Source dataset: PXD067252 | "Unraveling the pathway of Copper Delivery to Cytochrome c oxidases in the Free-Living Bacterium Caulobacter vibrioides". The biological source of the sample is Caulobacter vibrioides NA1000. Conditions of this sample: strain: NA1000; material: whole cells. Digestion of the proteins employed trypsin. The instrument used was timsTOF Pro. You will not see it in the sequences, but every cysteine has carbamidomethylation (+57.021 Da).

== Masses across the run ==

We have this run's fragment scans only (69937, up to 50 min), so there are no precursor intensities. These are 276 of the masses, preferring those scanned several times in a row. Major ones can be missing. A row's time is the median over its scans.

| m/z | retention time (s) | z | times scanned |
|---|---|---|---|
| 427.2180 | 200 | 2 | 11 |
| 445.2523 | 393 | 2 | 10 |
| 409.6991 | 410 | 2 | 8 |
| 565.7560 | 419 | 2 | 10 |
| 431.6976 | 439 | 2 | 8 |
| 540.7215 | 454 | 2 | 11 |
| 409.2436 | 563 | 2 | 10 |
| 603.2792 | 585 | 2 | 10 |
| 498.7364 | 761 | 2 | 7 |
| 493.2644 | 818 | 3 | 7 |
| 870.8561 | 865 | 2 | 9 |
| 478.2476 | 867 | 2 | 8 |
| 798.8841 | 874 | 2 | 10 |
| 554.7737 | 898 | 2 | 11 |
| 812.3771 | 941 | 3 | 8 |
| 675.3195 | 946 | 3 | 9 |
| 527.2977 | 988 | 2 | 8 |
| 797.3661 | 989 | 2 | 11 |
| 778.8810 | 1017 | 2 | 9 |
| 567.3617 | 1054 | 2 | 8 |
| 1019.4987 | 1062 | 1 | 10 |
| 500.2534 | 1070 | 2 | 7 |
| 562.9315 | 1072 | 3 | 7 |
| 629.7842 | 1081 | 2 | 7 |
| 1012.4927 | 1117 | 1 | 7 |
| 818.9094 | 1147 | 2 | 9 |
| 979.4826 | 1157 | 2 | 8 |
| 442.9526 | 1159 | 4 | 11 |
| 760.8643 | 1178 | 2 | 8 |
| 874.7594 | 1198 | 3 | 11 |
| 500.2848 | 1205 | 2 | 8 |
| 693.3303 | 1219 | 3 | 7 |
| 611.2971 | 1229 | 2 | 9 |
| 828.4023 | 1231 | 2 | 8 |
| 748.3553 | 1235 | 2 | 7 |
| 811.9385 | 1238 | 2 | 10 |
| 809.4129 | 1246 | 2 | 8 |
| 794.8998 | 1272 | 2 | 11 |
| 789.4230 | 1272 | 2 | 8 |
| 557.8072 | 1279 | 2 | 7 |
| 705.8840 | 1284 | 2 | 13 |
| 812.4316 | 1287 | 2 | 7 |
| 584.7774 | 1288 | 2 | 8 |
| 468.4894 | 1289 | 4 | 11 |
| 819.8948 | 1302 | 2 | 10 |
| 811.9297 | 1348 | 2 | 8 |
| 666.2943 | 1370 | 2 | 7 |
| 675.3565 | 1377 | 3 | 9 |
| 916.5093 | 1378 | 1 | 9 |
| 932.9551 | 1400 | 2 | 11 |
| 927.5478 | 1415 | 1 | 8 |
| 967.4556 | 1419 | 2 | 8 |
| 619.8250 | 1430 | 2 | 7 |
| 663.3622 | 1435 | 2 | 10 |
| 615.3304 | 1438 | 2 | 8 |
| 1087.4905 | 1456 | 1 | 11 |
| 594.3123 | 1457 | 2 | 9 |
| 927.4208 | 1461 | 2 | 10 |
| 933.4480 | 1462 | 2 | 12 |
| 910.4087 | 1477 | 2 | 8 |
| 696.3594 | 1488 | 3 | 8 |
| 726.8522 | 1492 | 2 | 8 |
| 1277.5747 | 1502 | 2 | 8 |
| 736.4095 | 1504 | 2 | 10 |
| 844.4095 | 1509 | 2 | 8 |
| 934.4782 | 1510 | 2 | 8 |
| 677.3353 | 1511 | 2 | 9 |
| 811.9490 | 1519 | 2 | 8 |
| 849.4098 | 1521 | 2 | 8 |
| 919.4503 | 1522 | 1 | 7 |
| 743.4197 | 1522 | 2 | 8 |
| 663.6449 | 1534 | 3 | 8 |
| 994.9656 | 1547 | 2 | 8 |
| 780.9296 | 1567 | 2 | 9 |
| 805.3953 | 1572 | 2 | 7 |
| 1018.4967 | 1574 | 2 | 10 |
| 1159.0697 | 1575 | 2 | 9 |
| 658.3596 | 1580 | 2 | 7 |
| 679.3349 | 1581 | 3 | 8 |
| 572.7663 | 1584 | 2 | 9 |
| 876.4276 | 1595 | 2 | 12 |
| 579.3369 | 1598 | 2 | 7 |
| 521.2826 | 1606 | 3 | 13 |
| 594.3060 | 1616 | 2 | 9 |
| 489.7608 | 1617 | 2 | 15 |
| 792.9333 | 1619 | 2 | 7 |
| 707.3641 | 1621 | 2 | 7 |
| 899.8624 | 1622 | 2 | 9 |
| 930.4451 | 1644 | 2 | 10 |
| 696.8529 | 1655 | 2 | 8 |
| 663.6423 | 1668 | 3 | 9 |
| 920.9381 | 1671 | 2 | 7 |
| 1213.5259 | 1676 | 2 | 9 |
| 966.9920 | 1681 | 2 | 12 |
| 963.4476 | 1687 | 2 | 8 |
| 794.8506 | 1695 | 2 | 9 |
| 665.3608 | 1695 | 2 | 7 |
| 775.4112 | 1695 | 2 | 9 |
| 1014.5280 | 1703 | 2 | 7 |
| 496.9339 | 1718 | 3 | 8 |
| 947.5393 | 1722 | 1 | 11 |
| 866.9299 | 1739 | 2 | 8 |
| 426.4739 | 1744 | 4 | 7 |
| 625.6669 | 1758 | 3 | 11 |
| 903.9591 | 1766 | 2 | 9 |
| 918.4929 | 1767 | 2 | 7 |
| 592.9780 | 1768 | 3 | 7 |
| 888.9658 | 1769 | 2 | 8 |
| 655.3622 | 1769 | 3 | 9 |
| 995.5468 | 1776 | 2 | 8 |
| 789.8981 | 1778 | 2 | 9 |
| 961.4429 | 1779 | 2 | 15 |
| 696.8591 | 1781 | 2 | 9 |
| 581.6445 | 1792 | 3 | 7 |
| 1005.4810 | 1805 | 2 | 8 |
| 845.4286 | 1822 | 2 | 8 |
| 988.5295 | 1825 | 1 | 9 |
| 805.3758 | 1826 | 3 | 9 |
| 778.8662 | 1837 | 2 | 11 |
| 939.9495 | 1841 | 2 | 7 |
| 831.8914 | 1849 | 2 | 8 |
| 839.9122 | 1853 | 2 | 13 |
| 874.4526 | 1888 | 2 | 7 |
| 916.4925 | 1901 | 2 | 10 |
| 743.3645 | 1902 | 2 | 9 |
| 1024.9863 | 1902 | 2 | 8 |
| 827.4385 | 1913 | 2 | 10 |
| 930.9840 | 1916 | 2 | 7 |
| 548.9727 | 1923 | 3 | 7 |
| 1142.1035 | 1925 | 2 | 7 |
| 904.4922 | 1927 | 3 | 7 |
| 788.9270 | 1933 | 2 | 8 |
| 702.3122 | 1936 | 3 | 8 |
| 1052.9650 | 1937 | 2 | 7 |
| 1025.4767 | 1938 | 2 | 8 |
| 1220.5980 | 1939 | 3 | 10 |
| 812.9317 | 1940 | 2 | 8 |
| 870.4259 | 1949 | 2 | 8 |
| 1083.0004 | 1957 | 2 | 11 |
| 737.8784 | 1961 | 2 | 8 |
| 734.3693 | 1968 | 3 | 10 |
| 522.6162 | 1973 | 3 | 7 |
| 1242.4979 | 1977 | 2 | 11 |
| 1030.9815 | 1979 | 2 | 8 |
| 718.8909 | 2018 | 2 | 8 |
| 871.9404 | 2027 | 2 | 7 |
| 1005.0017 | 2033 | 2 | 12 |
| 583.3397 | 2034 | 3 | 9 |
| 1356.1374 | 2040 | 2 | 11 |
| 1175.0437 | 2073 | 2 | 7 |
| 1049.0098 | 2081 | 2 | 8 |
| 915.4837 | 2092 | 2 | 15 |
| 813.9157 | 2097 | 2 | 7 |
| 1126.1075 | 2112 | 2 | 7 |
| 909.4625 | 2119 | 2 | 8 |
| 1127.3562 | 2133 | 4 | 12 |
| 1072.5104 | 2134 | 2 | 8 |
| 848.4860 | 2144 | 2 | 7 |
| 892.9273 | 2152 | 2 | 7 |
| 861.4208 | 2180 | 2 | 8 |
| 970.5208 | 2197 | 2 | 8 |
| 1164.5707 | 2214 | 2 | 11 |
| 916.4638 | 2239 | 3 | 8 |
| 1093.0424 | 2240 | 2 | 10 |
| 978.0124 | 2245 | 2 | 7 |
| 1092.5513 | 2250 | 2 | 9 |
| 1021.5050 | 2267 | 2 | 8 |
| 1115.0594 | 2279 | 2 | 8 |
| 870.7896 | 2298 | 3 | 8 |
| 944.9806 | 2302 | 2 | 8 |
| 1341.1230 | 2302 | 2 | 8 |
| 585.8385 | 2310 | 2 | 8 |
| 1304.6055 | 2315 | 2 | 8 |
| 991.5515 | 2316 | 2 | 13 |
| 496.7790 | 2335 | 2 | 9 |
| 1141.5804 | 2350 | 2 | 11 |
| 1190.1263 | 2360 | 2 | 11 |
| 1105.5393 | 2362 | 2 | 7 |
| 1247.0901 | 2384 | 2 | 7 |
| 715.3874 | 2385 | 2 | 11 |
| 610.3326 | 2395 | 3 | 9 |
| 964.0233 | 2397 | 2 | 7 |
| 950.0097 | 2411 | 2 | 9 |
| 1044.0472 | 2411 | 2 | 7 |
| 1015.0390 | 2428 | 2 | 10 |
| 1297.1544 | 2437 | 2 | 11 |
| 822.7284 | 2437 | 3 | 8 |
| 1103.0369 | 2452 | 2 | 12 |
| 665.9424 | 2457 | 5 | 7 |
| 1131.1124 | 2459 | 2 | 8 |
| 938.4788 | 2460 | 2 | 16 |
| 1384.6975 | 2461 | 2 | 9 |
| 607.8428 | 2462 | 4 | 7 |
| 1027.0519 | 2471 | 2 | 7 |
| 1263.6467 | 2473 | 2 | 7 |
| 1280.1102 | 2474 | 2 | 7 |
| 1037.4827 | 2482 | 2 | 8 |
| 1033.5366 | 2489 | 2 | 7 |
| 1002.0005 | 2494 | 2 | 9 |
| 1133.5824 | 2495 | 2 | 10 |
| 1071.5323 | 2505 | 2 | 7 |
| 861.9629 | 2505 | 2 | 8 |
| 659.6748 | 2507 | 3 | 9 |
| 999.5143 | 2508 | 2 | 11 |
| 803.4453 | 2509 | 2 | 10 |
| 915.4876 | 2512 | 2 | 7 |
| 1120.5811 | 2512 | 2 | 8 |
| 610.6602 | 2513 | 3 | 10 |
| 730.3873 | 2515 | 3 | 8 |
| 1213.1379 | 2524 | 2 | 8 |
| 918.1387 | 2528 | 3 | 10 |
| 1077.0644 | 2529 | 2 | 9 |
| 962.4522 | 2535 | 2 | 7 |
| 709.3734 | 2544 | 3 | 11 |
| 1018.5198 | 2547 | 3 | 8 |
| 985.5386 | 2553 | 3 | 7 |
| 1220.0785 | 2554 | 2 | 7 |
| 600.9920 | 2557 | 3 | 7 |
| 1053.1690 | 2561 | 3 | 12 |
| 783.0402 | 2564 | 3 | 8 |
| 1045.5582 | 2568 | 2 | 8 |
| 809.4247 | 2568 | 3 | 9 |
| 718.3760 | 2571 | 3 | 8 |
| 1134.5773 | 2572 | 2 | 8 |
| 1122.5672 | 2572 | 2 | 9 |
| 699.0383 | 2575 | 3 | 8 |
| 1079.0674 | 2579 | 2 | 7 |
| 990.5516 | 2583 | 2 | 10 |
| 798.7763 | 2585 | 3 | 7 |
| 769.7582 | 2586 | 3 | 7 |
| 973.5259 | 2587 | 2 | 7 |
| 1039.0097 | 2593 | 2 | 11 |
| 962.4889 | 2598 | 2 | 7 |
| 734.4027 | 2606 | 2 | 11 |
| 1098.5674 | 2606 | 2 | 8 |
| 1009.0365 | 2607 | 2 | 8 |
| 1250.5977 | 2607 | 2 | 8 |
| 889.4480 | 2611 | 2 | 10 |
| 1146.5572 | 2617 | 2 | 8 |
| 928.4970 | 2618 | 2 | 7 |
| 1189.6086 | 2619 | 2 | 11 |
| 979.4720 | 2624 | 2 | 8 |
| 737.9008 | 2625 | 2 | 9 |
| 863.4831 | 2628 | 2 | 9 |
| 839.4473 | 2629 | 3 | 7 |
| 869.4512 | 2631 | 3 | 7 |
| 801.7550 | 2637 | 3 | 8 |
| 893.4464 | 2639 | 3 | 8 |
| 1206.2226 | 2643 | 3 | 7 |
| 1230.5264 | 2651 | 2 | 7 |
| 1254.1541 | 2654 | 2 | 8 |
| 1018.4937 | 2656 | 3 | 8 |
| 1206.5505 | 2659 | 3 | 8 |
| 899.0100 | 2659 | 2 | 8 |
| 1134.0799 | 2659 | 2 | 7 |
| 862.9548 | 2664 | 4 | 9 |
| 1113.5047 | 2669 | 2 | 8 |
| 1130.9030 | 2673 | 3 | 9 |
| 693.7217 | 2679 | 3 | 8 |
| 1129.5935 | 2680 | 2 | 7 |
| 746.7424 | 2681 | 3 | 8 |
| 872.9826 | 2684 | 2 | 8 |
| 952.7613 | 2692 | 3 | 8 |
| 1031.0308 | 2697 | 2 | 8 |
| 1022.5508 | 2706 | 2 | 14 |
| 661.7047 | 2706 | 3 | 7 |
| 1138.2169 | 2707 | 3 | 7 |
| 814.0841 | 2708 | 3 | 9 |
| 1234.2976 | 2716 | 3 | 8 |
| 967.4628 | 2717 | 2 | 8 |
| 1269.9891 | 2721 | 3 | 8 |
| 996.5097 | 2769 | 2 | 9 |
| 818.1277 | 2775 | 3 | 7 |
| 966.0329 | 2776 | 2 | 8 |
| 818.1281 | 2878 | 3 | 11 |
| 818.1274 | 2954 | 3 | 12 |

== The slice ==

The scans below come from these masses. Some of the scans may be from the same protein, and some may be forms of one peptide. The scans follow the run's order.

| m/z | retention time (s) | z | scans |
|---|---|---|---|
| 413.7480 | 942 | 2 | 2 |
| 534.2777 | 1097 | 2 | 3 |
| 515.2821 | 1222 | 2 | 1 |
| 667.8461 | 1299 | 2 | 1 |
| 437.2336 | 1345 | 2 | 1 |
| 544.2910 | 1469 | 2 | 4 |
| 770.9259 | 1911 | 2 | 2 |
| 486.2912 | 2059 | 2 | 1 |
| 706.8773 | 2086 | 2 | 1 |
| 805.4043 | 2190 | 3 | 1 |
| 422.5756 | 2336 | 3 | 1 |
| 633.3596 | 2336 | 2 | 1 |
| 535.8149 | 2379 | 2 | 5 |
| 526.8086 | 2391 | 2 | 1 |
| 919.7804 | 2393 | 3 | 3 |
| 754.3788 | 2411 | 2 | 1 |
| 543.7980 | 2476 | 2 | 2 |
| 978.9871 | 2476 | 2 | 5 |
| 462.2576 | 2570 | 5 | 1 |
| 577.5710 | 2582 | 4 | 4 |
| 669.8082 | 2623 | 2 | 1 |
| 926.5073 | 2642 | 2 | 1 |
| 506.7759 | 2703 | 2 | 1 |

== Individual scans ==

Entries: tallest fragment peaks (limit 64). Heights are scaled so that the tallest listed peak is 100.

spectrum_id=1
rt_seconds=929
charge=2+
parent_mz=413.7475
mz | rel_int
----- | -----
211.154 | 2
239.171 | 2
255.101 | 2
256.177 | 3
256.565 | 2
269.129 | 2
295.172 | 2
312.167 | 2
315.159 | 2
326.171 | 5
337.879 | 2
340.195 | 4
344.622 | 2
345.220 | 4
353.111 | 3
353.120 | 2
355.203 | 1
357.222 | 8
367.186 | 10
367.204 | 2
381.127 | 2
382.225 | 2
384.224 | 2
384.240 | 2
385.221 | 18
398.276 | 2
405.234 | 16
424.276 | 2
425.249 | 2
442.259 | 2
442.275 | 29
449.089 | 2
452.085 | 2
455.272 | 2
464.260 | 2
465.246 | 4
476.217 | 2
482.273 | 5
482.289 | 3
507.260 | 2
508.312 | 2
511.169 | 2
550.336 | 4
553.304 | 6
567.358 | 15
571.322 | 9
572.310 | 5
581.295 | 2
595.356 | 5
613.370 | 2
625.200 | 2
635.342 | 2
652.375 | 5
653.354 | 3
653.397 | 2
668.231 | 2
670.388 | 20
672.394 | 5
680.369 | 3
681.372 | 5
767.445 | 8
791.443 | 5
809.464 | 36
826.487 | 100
Likeliest peptide: RVEPLGR (confidence 99%)
From: histidine kinase (CCNA_01846, A0A0H3C988)
Interpreted peaks: 345.220 = y3, 442.275 = y4, 571.322 = y5, 670.388 = y6, 256.177 = b2, 385.221 = b3, 482.273 = b4, 595.356 = b5, 652.375 = b6, 425.249 = y4-NH3, 553.304 = y5-H2O, 653.354 = y6-NH3, 367.204 = b3-H2O, 464.260 = b4-H2O, 465.246 = b4-NH3, 635.342 = b6-NH3, 357.222 = a3, 567.358 = a5, 405.234 = p-NH3²⁺, 826.487 = p, 326.171 = int. VEP

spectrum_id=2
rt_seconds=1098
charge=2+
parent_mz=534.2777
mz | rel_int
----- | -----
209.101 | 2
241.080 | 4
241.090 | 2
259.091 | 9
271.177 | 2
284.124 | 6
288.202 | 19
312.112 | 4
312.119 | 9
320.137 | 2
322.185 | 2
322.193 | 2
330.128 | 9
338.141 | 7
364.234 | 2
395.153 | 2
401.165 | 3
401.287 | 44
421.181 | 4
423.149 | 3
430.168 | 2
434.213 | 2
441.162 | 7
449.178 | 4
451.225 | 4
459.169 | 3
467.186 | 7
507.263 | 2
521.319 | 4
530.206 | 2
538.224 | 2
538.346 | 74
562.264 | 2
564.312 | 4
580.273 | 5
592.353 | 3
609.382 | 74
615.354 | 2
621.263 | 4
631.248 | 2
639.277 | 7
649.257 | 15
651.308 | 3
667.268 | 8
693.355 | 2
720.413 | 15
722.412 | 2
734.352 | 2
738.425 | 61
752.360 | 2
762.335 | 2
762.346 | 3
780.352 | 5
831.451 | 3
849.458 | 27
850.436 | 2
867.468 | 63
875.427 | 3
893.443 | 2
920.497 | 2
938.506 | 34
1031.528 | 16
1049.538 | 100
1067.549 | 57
Likeliest peptide: EAEEAHIIR (confidence 99%)
From: histidine kinase (CCNA_01846, A0A0H3C988)
Interpreted peaks: 288.202 = y2, 401.287 = y3, 538.346 = y4, 609.382 = y5, 738.425 = y6, 867.468 = y7, 938.506 = y8, 330.128 = b3, 459.169 = b4, 530.206 = b5, 667.268 = b6, 780.352 = b7, 893.443 = b8, 271.177 = y2-NH3, 521.319 = y4-NH3, 592.353 = y5-NH3, 720.413 = y6-H2O, 849.458 = y7-H2O, 850.436 = y7-NH3, 920.497 = y8-H2O, 312.119 = b3-H2O, 441.162 = b4-H2O, 649.257 = b6-H2O, 762.346 = b7-H2O, 875.427 = b8-H2O, 639.277 = a6, 752.360 = a7, 1067.549 = p, 241.080 = int. EE-H2O, 259.091 = int. EE, 322.185 = int. AHI, 364.234 = int. HII, 401.165 = int. AEEA, 467.186 = int. EEAH

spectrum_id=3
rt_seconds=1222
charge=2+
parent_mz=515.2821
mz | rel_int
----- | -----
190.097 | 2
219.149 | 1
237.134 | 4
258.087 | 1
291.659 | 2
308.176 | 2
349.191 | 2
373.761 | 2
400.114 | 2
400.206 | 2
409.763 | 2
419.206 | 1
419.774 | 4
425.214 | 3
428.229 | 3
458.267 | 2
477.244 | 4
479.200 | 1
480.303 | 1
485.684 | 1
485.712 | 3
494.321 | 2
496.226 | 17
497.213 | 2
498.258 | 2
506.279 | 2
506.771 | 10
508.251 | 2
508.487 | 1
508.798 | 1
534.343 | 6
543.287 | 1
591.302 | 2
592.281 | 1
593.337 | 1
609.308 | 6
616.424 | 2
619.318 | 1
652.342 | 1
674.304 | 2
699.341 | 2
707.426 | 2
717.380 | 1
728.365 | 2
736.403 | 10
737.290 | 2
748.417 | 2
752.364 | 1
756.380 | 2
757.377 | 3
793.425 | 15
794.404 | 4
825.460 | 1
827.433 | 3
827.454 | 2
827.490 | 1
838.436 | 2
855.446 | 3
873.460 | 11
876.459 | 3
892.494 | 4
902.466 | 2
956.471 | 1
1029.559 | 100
Likeliest peptide: RHSDLFVR (confidence 99%)
From: Acetylornithine aminotransferase 1 (argD1, Q9AAL3)
Interpreted peaks: 534.343 = y4, 736.403 = y6, 873.460 = y7, 496.226 = b4, 609.308 = b5, 756.380 = b6, 855.446 = b7, 428.229 = b7²⁺, 479.200 = b4-NH3, 591.302 = b5-H2O, 592.281 = b5-NH3, 838.436 = b7-NH3, 827.454 = a7, 506.279 = p-H2O²⁺, 506.771 = p-NH3²⁺, 1029.559 = p

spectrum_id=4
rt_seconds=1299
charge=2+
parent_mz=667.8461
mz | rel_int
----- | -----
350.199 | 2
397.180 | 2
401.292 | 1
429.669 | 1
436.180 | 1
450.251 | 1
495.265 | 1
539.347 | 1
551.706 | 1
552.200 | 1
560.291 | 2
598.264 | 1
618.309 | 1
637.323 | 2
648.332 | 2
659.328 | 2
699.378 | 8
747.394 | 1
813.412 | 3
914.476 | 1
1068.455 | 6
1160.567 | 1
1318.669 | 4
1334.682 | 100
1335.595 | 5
Likeliest peptide: [-17.0265]-QREAEEAHIIR (confidence 90%)
From: histidine kinase (CCNA_01846, A0A0H3C988)
Interpreted peaks: 401.292 = y3, 397.180 = b3, 1160.567 = b10, 659.328 = p-NH3²⁺, 1334.682 = p

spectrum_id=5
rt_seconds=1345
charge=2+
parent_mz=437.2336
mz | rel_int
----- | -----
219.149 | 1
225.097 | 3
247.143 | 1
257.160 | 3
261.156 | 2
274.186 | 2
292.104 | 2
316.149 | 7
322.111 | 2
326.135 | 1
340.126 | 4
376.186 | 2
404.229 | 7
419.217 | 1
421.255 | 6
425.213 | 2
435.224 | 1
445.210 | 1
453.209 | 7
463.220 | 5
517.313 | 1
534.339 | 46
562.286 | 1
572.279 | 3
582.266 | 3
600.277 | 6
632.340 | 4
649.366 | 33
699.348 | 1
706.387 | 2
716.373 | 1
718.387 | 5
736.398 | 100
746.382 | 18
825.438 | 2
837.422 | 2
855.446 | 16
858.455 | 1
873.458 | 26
Against scan 3, the neutral mass is about 156.10 Da lighter. The peaks in common include that scan's y4 and y6. Moved by the same mass: that scan's b4 to 340.126 (b3 here), b5 to 453.209 (b4 here), b6 to 600.277 (b5 here), b7 to 699.348 (b6 here).
Likeliest peptide: HSDLFVR (confidence 99%)
From: Acetylornithine aminotransferase 1 (argD1, Q9AAL3)
Interpreted peaks: 274.186 = y2, 421.255 = y3, 534.339 = y4, 649.366 = y5, 736.398 = y6, 225.097 = b2, 340.126 = b3, 453.209 = b4, 600.277 = b5, 699.348 = b6, 257.160 = y2-NH3, 404.229 = y3-NH3, 517.313 = y4-NH3, 632.340 = y5-NH3, 718.387 = y6-H2O, 322.111 = b3-H2O, 582.266 = b5-H2O, 425.213 = a4, 572.279 = a5, 873.458 = p, 219.149 = int. FV-CO, 247.143 = int. FV, 316.149 = int. SDL, 376.186 = int. DLF, 463.220 = int. SDLF

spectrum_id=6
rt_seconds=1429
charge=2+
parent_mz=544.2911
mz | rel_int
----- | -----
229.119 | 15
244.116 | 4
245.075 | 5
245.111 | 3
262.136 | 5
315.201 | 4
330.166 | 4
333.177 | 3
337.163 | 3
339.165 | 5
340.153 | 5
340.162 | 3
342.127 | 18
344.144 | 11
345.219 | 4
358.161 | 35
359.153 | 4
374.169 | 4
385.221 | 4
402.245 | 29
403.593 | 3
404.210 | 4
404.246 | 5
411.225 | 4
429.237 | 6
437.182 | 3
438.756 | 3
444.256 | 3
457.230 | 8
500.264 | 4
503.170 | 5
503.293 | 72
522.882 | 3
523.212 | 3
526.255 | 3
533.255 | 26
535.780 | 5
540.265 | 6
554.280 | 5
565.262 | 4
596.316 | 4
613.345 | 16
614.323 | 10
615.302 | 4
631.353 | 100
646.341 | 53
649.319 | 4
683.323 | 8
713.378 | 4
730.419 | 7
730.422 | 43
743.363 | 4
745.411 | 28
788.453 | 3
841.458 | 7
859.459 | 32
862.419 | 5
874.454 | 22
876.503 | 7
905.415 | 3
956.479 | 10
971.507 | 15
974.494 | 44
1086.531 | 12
Likeliest peptide: LDEVQTGIGR (confidence 99%)
From: Acetylornithine aminotransferase 1 (argD1, Q9AAL3)
Interpreted peaks: 345.219 = y3, 402.245 = y4, 503.293 = y5, 631.353 = y6, 730.422 = y7, 859.459 = y8, 974.494 = y9, 229.119 = b2, 358.161 = b3, 457.230 = b4, 743.363 = b7, 385.221 = y4-NH3, 613.345 = y6-H2O, 614.323 = y6-NH3, 841.458 = y8-H2O, 956.479 = y9-H2O, 340.153 = b3-H2O, 330.166 = a3, 429.237 = a4, 535.780 = p-NH3²⁺, 245.075 = int. DE, 344.144 = int. DEV

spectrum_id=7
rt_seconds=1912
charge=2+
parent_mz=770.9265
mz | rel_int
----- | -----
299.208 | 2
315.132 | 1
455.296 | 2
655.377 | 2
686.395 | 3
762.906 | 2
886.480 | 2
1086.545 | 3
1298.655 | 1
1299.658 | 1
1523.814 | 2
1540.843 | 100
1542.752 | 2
Likeliest peptide: KLGGVAEAENLVGGAR (confidence 90%)
From: histidine kinase (CCNA_01846, A0A0H3C988)
Interpreted peaks: 686.395 = y7, 886.480 = y9, 1086.545 = y11, 1299.658 = y14, 299.208 = b3, 455.296 = b5, 655.377 = b7, 1540.843 = p

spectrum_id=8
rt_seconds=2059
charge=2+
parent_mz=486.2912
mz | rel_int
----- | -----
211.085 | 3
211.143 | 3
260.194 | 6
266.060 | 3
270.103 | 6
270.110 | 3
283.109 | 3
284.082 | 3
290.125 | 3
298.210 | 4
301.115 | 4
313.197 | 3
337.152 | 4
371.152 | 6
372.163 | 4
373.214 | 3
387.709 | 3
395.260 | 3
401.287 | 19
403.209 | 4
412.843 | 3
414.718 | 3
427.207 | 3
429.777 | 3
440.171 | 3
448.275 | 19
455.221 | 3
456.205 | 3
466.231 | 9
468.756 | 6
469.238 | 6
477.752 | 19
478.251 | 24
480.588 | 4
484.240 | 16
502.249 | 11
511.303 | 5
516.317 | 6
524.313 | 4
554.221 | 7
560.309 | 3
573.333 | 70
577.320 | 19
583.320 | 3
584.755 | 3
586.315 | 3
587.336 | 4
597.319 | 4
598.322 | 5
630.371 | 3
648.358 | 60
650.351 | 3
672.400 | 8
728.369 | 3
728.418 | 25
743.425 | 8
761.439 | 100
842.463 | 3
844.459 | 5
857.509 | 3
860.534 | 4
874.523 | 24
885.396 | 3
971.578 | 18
Likeliest peptide: PIIAESTLK (confidence 99%)
From: histidine kinase (CCNA_01846, A0A0H3C988)
Interpreted peaks: 260.194 = y2, 448.275 = y4, 577.320 = y5, 648.358 = y6, 761.439 = y7, 874.523 = y8, 211.143 = b2, 395.260 = b4, 524.313 = b5, 743.425 = y7-H2O, 857.509 = y8-NH3, 971.578 = p, 298.210 = int. IIA

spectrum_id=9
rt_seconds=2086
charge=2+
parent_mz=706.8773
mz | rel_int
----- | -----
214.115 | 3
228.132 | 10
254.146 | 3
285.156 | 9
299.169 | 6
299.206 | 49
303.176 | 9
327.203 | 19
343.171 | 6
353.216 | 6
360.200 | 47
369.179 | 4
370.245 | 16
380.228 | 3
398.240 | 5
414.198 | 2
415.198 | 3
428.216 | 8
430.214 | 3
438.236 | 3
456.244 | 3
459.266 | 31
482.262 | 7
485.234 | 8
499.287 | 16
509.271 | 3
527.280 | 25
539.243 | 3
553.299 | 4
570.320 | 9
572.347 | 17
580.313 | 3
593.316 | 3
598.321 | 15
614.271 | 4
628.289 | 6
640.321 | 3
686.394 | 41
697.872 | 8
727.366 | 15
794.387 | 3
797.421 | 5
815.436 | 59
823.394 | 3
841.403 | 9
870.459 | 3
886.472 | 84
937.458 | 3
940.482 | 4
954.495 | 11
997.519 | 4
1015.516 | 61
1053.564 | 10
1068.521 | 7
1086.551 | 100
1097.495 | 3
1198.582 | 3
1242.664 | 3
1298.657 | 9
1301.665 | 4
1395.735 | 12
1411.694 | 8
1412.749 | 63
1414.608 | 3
Against scan 7, this peptide measures about 128.10 Da lighter. Recurring here: that scan's y7, y9 and y11. Moved by the same mass: that scan's b5 to 327.203 (b4 here), b7 to 527.280 (b6 here).
Likeliest peptide: LGGVAEAENLVGGAR (confidence 99%)
From: histidine kinase (CCNA_01846, A0A0H3C988)
Interpreted peaks: 303.176 = y3, 360.200 = y4, 459.266 = y5, 572.347 = y6, 686.394 = y7, 815.436 = y8, 886.472 = y9, 1015.516 = y10, 1086.551 = y11, 593.316 = y12²⁺, 228.132 = b3, 327.203 = b4, 398.240 = b5, 527.280 = b6, 598.321 = b7, 727.366 = b8, 841.403 = b9, 954.495 = b10, 1053.564 = b11, 343.171 = y4-NH3, 797.421 = y8-H2O, 997.519 = y10-H2O, 380.228 = b5-H2O, 509.271 = b6-H2O, 580.313 = b7-H2O, 823.394 = b9-H2O, 937.458 = b10-NH3, 299.206 = a4, 370.245 = a5, 499.287 = a6, 570.320 = a7, 697.872 = p-H2O²⁺, 1412.749 = p, 285.156 = int. GGVA, 428.216 = int. AENL, 456.244 = int. ENLV

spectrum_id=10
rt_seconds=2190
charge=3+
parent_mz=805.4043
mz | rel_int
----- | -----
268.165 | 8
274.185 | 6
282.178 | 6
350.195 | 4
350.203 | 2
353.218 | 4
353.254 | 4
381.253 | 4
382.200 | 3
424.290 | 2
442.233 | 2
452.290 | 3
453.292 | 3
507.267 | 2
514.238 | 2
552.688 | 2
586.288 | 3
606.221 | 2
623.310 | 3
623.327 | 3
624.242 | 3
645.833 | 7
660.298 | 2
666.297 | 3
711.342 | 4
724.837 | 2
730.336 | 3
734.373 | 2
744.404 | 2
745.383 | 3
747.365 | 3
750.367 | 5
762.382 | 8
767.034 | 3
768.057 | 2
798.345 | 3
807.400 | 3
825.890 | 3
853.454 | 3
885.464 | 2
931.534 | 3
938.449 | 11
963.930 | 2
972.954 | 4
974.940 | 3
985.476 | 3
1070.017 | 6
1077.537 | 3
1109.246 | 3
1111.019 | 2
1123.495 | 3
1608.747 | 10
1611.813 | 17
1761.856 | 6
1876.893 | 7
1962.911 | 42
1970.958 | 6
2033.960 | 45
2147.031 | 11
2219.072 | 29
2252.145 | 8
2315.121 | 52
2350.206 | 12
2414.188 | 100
Likeliest peptide: VPAIASNAELAQELEDM[+15.9949]RGEVR (confidence 90%)
From: histidine kinase (CCNA_01846, A0A0H3C988)
Interpreted peaks: 274.185 = y2, 382.200 = y6²⁺, 724.837 = y12²⁺, 1761.856 = y15, 938.449 = y16²⁺, 1962.911 = y17, 2033.960 = y18, 2147.031 = y19, 2315.121 = y21, 268.165 = b3, 381.253 = b4, 452.290 = b5, 853.454 = b9, 442.233 = y4-H2O, 745.383 = y6-H2O, 972.954 = y17-H2O²⁺, 353.254 = a4, 424.290 = a5, 353.218 = int. PAIA

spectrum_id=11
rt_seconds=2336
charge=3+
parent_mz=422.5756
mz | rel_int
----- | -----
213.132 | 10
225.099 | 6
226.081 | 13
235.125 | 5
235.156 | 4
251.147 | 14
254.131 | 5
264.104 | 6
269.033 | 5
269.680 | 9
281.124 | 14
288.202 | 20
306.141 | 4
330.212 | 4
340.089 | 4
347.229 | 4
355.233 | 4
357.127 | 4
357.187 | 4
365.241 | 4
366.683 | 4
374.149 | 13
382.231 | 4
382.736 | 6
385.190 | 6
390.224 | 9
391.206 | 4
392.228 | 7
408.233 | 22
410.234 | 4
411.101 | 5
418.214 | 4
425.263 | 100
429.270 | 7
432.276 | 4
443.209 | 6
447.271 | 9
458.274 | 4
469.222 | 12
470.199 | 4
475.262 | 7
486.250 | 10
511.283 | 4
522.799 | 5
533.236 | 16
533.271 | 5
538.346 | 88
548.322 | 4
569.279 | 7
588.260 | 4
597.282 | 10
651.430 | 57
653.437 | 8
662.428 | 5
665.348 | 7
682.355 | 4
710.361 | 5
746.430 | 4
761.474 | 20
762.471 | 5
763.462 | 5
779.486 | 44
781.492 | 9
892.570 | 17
Likeliest peptide: QNMLQLIHLR (confidence 99%)
From: histidine kinase (CCNA_01846, A0A0H3C988)
Interpreted peaks: 288.202 = y2, 425.263 = y3, 213.132 = y3²⁺, 538.346 = y4, 269.680 = y4²⁺, 651.430 = y5, 779.486 = y6, 892.570 = y7, 374.149 = b3, 408.233 = y3-NH3, 762.471 = y6-NH3, 225.099 = b2-H2O, 226.081 = b2-NH3, 357.127 = b3-NH3, 469.222 = b4-H2O, 470.199 = b4-NH3, 597.282 = b5-H2O, 710.361 = b6-H2O, 355.233 = int. LQL

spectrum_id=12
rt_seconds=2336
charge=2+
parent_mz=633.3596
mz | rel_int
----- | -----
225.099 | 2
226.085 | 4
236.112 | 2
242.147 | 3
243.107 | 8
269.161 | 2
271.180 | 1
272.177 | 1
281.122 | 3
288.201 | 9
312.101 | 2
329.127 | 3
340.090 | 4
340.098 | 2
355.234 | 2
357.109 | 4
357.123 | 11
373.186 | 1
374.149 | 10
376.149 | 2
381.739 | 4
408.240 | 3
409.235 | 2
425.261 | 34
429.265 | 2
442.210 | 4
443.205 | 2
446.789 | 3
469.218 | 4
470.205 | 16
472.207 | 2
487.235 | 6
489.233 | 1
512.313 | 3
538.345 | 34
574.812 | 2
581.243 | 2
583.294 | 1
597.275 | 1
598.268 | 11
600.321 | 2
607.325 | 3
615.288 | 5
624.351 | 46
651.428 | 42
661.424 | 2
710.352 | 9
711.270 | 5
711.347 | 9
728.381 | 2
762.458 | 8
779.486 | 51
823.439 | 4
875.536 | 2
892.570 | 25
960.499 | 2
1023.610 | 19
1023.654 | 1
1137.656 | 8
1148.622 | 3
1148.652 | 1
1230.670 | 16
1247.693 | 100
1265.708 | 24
Same neutral mass as scan 11, in a different charge state and at about the same time. Recurring here: that scan's b3, y2, y3, y4, y5, y6 and y7.
Likeliest peptide: QNMLQLIHLR (confidence 99%)
From: histidine kinase (CCNA_01846, A0A0H3C988)
Interpreted peaks: 288.201 = y2, 425.261 = y3, 538.345 = y4, 651.428 = y5, 779.486 = y6, 892.570 = y7, 446.789 = y7²⁺, 1023.610 = y8, 512.313 = y8²⁺, 1137.656 = y9, 243.107 = b2, 374.149 = b3, 487.235 = b4, 615.288 = b5, 728.381 = b6, 762.458 = y6-NH3, 875.536 = y7-NH3, 225.099 = b2-H2O, 226.085 = b2-NH3, 357.123 = b3-NH3, 469.218 = b4-H2O, 470.205 = b4-NH3, 597.275 = b5-H2O, 598.268 = b5-NH3, 711.347 = b6-NH3, 960.499 = b8-H2O, 624.351 = p-H2O²⁺, 1265.708 = p, 242.147 = int. LQ, 355.234 = int. LQL

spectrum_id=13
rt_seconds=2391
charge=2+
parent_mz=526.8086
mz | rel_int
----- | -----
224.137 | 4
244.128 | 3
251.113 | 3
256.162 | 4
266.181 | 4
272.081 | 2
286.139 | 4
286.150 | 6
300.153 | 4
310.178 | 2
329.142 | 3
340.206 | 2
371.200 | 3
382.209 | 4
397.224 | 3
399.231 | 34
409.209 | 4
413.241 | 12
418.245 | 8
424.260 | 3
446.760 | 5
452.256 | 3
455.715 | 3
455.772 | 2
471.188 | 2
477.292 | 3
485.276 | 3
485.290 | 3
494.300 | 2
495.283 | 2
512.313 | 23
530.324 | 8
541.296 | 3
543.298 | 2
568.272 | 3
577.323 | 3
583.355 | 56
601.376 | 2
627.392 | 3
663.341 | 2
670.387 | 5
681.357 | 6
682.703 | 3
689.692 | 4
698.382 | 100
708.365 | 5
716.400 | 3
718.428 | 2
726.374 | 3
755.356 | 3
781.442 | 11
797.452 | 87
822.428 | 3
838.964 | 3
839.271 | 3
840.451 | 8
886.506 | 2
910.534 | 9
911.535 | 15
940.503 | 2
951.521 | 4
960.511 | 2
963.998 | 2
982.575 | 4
Likeliest peptide: not identified

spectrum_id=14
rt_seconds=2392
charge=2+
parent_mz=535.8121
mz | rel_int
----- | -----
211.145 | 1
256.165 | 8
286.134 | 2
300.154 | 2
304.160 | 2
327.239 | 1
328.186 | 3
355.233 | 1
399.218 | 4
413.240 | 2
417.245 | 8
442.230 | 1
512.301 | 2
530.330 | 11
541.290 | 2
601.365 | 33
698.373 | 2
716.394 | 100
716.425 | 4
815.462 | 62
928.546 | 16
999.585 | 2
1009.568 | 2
Likeliest peptide: AALVDALLER (confidence 99%)
From: Acetylornithine aminotransferase 1 (argD1, Q9AAL3)
Interpreted peaks: 304.160 = y2, 417.245 = y3, 530.330 = y4, 601.365 = y5, 716.394 = y6, 815.462 = y7, 928.546 = y8, 999.585 = y9, 256.165 = b3, 355.233 = b4, 541.290 = b6, 698.373 = y6-H2O, 327.239 = a4, 300.154 = int. DAL, 328.186 = int. LVD, 413.240 = int. DALL

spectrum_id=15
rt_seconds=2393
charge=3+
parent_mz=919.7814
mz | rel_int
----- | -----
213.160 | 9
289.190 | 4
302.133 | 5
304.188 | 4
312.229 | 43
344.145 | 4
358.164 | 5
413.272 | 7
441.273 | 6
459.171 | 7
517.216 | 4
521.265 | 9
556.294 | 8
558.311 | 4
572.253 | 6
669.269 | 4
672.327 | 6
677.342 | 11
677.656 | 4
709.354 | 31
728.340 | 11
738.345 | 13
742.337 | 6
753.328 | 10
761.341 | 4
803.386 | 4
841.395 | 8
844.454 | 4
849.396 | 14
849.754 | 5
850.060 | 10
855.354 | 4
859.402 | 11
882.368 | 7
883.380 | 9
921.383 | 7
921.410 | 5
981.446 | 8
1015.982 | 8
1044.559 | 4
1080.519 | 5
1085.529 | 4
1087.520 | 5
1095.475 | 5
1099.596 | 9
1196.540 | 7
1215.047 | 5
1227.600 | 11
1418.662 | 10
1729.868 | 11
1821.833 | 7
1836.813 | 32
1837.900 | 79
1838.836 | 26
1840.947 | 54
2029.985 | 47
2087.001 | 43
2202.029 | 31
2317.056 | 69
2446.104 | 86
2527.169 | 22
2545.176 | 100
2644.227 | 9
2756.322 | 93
Likeliest peptide: IVVEDDGPGFTSEALADFGKPYNSTK (confidence 90%)
From: histidine kinase (CCNA_01846, A0A0H3C988)
Interpreted peaks: 709.354 = y6, 521.265 = y9²⁺, 1227.600 = y11, 2029.985 = y19, 2087.001 = y20, 2202.029 = y21, 2317.056 = y22, 2446.104 = y23, 2545.176 = y24, 2644.227 = y25, 213.160 = b2, 312.229 = b3, 441.273 = b4, 556.294 = b5, 728.340 = b7, 1215.047 = y23-NH3²⁺, 2527.169 = y24-H2O, 1015.982 = b20-H2O²⁺, 344.145 = int. VED, 459.171 = int. VEDD
Probably mixed in: TAETELDVVEGMQFDR [z=2] - 302.133 = b3, 859.402 = b8, 981.446 = y8, 1080.519 = y9, 1087.520 = b10

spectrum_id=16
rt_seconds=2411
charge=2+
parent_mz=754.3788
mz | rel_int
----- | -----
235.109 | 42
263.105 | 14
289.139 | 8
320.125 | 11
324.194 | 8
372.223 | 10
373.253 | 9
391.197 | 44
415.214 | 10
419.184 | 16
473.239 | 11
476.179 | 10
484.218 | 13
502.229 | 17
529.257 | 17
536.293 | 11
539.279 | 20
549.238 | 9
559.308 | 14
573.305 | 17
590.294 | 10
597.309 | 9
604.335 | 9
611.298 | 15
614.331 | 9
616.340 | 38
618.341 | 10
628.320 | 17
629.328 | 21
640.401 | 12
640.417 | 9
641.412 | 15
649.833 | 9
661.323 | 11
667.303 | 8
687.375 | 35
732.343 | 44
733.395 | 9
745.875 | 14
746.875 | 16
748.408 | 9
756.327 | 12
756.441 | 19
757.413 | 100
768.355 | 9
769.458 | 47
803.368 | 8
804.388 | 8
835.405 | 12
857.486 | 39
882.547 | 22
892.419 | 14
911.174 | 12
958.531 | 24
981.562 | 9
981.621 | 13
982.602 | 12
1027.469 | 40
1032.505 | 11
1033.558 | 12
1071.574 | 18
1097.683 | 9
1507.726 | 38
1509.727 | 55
Likeliest peptide: DFGVMTVAAGADVVR (confidence 99%)
From: Acetylornithine aminotransferase 1 (argD1, Q9AAL3)
Interpreted peaks: 373.253 = y3, 616.340 = y6, 687.375 = y7, 857.486 = y9, 958.531 = y10, 263.105 = b2, 320.125 = b3, 419.184 = b4, 892.419 = b9, 1071.574 = y11-H2O, 536.293 = y11-H2O²⁺, 614.331 = y13-H2O²⁺, 732.343 = b7-H2O, 803.368 = b8-H2O, 235.109 = a2, 391.197 = a4, 745.875 = p-NH3²⁺

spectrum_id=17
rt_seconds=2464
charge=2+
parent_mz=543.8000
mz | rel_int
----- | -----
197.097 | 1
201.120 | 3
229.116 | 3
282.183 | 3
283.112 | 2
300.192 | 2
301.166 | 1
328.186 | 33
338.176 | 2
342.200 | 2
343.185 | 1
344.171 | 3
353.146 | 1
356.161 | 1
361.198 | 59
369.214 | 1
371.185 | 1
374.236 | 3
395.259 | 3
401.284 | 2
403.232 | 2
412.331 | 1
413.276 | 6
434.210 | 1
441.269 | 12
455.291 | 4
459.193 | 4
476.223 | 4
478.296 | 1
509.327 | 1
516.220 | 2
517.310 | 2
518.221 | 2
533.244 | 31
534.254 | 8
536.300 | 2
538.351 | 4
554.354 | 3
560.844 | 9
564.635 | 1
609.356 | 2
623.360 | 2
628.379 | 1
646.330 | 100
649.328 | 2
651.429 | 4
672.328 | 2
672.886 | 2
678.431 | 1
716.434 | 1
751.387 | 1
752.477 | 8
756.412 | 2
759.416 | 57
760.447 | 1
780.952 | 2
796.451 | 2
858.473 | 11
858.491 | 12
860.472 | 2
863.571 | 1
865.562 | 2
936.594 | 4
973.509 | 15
Likeliest peptide: LDVILGDWR (confidence 99%)
From: histidine kinase (CCNA_01846, A0A0H3C988)
Interpreted peaks: 361.198 = y2, 476.223 = y3, 533.244 = y4, 646.330 = y5, 759.416 = y6, 858.491 = y7, 973.509 = y8, 229.116 = b2, 328.186 = b3, 441.269 = b4, 554.354 = b5, 343.185 = y2-H2O, 344.171 = y2-NH3, 459.193 = y3-NH3, 516.220 = y4-NH3, 201.120 = a2, 300.192 = a3, 413.276 = a4

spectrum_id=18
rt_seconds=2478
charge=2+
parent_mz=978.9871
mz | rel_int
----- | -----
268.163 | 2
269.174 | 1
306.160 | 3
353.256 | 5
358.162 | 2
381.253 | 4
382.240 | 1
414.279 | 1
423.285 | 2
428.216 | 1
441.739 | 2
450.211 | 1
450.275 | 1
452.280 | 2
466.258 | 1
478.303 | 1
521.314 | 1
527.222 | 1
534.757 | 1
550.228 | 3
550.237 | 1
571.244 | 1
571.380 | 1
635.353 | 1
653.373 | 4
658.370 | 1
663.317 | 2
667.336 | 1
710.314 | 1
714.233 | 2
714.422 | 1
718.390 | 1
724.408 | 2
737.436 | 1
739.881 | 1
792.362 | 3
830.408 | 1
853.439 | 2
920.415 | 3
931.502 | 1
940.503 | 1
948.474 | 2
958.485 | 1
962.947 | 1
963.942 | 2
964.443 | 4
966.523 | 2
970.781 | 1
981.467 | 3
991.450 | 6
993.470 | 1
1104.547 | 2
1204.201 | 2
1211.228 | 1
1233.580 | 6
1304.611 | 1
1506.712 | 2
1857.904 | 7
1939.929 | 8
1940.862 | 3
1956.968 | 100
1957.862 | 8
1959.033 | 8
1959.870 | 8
Against scan 10, this peptide measures about 457.23 Da lighter. Recurring here: that scan's b3, b4, b5 and b9. Moved by the same mass: scan 10's y15 to 1304.611 (y11 here), y21 to 1857.904 (y17 here).
Likeliest peptide: VPAIASNAELAQELEDMR (confidence 99%)
From: histidine kinase (CCNA_01846, A0A0H3C988)
Interpreted peaks: 306.160 = y2, 550.228 = y4, 663.317 = y5, 792.362 = y6, 920.415 = y7, 991.450 = y8, 1104.547 = y9, 1233.580 = y10, 1304.611 = y11, 1857.904 = y17, 268.163 = b3, 381.253 = b4, 452.280 = b5, 653.373 = b7, 724.408 = b8, 853.439 = b9, 966.523 = b10, 521.314 = b6-H2O, 635.353 = b7-H2O, 353.256 = a4, 1956.968 = p, 358.162 = int. LED, 428.216 = int. NAEL

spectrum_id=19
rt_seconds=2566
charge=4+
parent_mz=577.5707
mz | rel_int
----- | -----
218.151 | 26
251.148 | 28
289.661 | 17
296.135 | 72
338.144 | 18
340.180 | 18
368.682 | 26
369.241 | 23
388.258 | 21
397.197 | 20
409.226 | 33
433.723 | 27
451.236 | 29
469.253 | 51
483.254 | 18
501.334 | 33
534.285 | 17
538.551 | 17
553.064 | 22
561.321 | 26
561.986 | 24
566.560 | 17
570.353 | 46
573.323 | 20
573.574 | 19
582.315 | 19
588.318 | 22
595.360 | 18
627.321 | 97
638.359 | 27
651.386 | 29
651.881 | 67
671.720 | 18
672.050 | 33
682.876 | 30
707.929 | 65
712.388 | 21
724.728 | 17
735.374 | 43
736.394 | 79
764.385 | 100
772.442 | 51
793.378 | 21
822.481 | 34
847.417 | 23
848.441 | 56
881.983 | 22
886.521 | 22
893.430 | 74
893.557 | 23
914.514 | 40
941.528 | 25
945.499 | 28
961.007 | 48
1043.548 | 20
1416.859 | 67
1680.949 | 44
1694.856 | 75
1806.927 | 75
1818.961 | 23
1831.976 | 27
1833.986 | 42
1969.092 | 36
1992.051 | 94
Likeliest peptide: TGHLFAHELYGVRPDIIAVAK (confidence 99%)
From: Acetylornithine aminotransferase 1 (argD1, Q9AAL3)
Interpreted peaks: 218.151 = y2, 388.258 = y4, 501.334 = y5, 651.386 = y12²⁺, 707.929 = y13²⁺, 772.442 = y14²⁺, 1680.949 = y15, 296.135 = b3, 409.226 = b4, 627.321 = b6, 764.385 = b7, 893.430 = b8, 847.417 = b15²⁺, 1806.927 = b16, 941.528 = y17-NH3²⁺, 736.394 = a7, 573.323 = p-NH3⁴⁺, 338.144 = int. AHE, 573.574 = p-NH3⁴⁺ M+1

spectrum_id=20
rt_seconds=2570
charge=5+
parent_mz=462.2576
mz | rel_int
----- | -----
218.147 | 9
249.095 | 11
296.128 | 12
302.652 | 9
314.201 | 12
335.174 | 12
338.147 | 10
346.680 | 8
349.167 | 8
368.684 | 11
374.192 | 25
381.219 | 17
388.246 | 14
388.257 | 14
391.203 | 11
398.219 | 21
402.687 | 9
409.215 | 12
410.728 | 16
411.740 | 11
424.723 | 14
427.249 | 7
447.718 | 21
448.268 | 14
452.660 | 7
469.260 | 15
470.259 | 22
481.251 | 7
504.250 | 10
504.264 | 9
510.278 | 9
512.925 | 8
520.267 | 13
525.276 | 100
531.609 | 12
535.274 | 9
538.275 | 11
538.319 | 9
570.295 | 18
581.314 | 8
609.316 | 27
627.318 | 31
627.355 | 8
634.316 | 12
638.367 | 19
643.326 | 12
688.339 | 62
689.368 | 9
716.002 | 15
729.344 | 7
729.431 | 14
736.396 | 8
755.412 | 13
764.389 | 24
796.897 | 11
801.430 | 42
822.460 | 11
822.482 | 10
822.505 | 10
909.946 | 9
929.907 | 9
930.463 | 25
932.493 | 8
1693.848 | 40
The same neutral mass as scan 19, at another charge and at about the same time. Recurring here: that scan's b4, b6, b7, y2 and y4.
Likeliest peptide: TGHLFAHELYGVRPDIIAVAK (confidence 90%)
From: Acetylornithine aminotransferase 1 (argD1, Q9AAL3)
Interpreted peaks: 218.147 = y2, 388.257 = y4, 409.215 = b4, 627.318 = b6, 764.389 = b7, 1693.848 = b15, 391.203 = b4-H2O, 538.275 = b5-H2O, 609.316 = b6-H2O

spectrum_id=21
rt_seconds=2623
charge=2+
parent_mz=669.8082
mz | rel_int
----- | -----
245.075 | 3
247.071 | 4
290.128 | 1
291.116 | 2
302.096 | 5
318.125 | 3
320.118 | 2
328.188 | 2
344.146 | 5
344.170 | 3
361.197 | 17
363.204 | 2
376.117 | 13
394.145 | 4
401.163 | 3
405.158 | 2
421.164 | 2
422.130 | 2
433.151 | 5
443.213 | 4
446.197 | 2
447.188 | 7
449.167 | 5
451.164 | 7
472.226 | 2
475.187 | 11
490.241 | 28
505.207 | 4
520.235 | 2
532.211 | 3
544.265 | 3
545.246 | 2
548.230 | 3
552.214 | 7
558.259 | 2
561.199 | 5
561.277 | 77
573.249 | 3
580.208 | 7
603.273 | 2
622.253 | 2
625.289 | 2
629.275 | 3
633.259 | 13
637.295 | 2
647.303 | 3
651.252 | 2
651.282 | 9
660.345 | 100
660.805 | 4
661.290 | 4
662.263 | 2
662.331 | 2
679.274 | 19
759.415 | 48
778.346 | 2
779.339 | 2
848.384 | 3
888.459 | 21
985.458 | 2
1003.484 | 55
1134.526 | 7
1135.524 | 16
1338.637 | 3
Likeliest peptide: GFMDEVVAEWR (confidence 99%)
From: histidine kinase (CCNA_01846, A0A0H3C988)
Interpreted peaks: 361.197 = y2, 490.241 = y3, 561.277 = y4, 660.345 = y5, 759.415 = y6, 888.459 = y7, 1003.484 = y8, 1134.526 = y9, 451.164 = b4, 580.208 = b5, 679.274 = b6, 778.346 = b7, 344.170 = y2-NH3, 472.226 = y3-H2O, 318.125 = b3-H2O, 433.151 = b4-H2O, 552.214 = a5, 651.282 = a6, 660.805 = p-H2O²⁺, 245.075 = int. DE, 328.188 = int. EVV, 344.146 = int. DEV, 376.117 = int. MDE, 394.145 = int. FMD, 443.213 = int. DEVV, 475.187 = int. MDEV

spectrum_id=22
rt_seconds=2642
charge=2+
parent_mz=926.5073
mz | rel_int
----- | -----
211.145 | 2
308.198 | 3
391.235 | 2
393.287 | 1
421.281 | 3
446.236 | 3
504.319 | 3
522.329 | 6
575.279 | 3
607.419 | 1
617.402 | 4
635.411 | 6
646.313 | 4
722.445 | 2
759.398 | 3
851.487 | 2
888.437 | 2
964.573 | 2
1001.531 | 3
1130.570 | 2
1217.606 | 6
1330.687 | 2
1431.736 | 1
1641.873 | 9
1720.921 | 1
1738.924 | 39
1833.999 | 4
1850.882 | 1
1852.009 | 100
Likeliest peptide: LPPLTISELEIAEAEAR (confidence 99%)
From: Acetylornithine aminotransferase 1 (argD1, Q9AAL3)
Interpreted peaks: 446.236 = y4, 575.279 = y5, 646.313 = y6, 759.398 = y7, 888.437 = y8, 1001.531 = y9, 1130.570 = y10, 1217.606 = y11, 1330.687 = y12, 1431.736 = y13, 1641.873 = y15, 1738.924 = y16, 211.145 = b2, 308.198 = b3, 421.281 = b4, 522.329 = b5, 635.411 = b6, 722.445 = b7, 851.487 = b8, 964.573 = b9, 1720.921 = y16-H2O, 504.319 = b5-H2O, 617.402 = b6-H2O, 393.287 = a4, 607.419 = a6, 1852.009 = p

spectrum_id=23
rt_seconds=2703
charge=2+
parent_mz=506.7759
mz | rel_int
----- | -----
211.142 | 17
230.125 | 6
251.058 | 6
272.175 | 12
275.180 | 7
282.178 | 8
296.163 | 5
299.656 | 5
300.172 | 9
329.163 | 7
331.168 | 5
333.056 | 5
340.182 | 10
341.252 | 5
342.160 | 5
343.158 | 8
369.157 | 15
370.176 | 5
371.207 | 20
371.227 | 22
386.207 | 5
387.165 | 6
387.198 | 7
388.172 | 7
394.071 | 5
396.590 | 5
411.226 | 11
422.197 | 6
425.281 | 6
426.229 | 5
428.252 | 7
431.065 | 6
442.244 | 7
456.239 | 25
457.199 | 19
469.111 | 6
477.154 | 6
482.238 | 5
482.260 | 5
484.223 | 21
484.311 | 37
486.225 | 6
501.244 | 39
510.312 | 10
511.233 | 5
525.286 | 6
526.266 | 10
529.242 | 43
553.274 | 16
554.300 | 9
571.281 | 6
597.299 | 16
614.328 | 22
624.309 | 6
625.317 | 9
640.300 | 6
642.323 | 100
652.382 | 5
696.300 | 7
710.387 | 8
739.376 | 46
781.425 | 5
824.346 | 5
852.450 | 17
Likeliest peptide: AAEAWLPIAA (confidence 99%)
From: Acetylornithine aminotransferase 1 (argD1, Q9AAL3)
Interpreted peaks: 371.227 = y4, 484.311 = y5, 343.158 = b4, 529.242 = b5, 642.323 = b6, 739.376 = b7, 852.450 = b8, 511.233 = b5-H2O, 624.309 = b6-H2O, 501.244 = a5, 614.328 = a6, 282.178 = int. PIA, 369.157 = int. EAW-H2O, 371.207 = int. AWL, 387.165 = int. EAW

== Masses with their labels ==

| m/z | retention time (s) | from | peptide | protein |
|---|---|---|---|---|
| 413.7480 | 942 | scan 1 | RVEPLGR | histidine kinase (A0A0H3C988) |
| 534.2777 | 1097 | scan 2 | EAEEAHIIR | histidine kinase (A0A0H3C988) |
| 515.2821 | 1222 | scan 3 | RHSDLFVR | argD1 |
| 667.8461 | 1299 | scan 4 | [-17.0265]-QREAEEAHIIR | histidine kinase (A0A0H3C988) |
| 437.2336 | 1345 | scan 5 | HSDLFVR | argD1 |
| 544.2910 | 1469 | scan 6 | LDEVQTGIGR | argD1 |
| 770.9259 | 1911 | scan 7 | KLGGVAEAENLVGGAR | histidine kinase (A0A0H3C988) |
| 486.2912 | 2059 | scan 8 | PIIAESTLK | histidine kinase (A0A0H3C988) |
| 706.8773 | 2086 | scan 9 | LGGVAEAENLVGGAR | histidine kinase (A0A0H3C988) |
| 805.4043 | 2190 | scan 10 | VPAIASNAELAQELEDM[+15.9949]RGEVR | histidine kinase (A0A0H3C988) |
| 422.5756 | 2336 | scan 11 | QNMLQLIHLR | histidine kinase (A0A0H3C988) |
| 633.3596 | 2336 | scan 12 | QNMLQLIHLR | histidine kinase (A0A0H3C988) |
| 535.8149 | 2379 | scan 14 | AALVDALLER | argD1 |
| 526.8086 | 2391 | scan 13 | unlabelled | - |
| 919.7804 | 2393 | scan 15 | IVVEDDGPGFTSEALADFGKPYNSTK | histidine kinase (A0A0H3C988) |
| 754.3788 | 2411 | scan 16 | DFGVMTVAAGADVVR | argD1 |
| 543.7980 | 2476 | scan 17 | LDVILGDWR | histidine kinase (A0A0H3C988) |
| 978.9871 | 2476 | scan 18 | VPAIASNAELAQELEDMR | histidine kinase (A0A0H3C988) |
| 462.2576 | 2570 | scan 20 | TGHLFAHELYGVRPDIIAVAK | argD1 |
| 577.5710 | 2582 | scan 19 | TGHLFAHELYGVRPDIIAVAK | argD1 |
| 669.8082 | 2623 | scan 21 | GFMDEVVAEWR | histidine kinase (A0A0H3C988) |
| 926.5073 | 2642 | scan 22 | LPPLTISELEIAEAEAR | argD1 |
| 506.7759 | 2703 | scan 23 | AAEAWLPIAA | argD1 |

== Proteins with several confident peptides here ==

- Scans 1, 2, 4, 7, 8, 9, 10, 11, 12, 15, 17, 18 and 21: 12 peptides of histidine kinase (CCNA_01846, A0A0H3C988). These scans cover residues 35-44, 91-97, 218-228, 247-255, 257-278, 306-316, 335-343, 374-399 and 417-432 of its 448 residues.
- Scans 3, 5, 6, 14, 16, 19, 20, 22 and 23: 8 peptides of Acetylornithine aminotransferase 1 (argD1, Q9AAL3). These scans cover residues 212-242, 302-311, 315-322, 347-361, 363-379 and 383-392 of its 392 residues.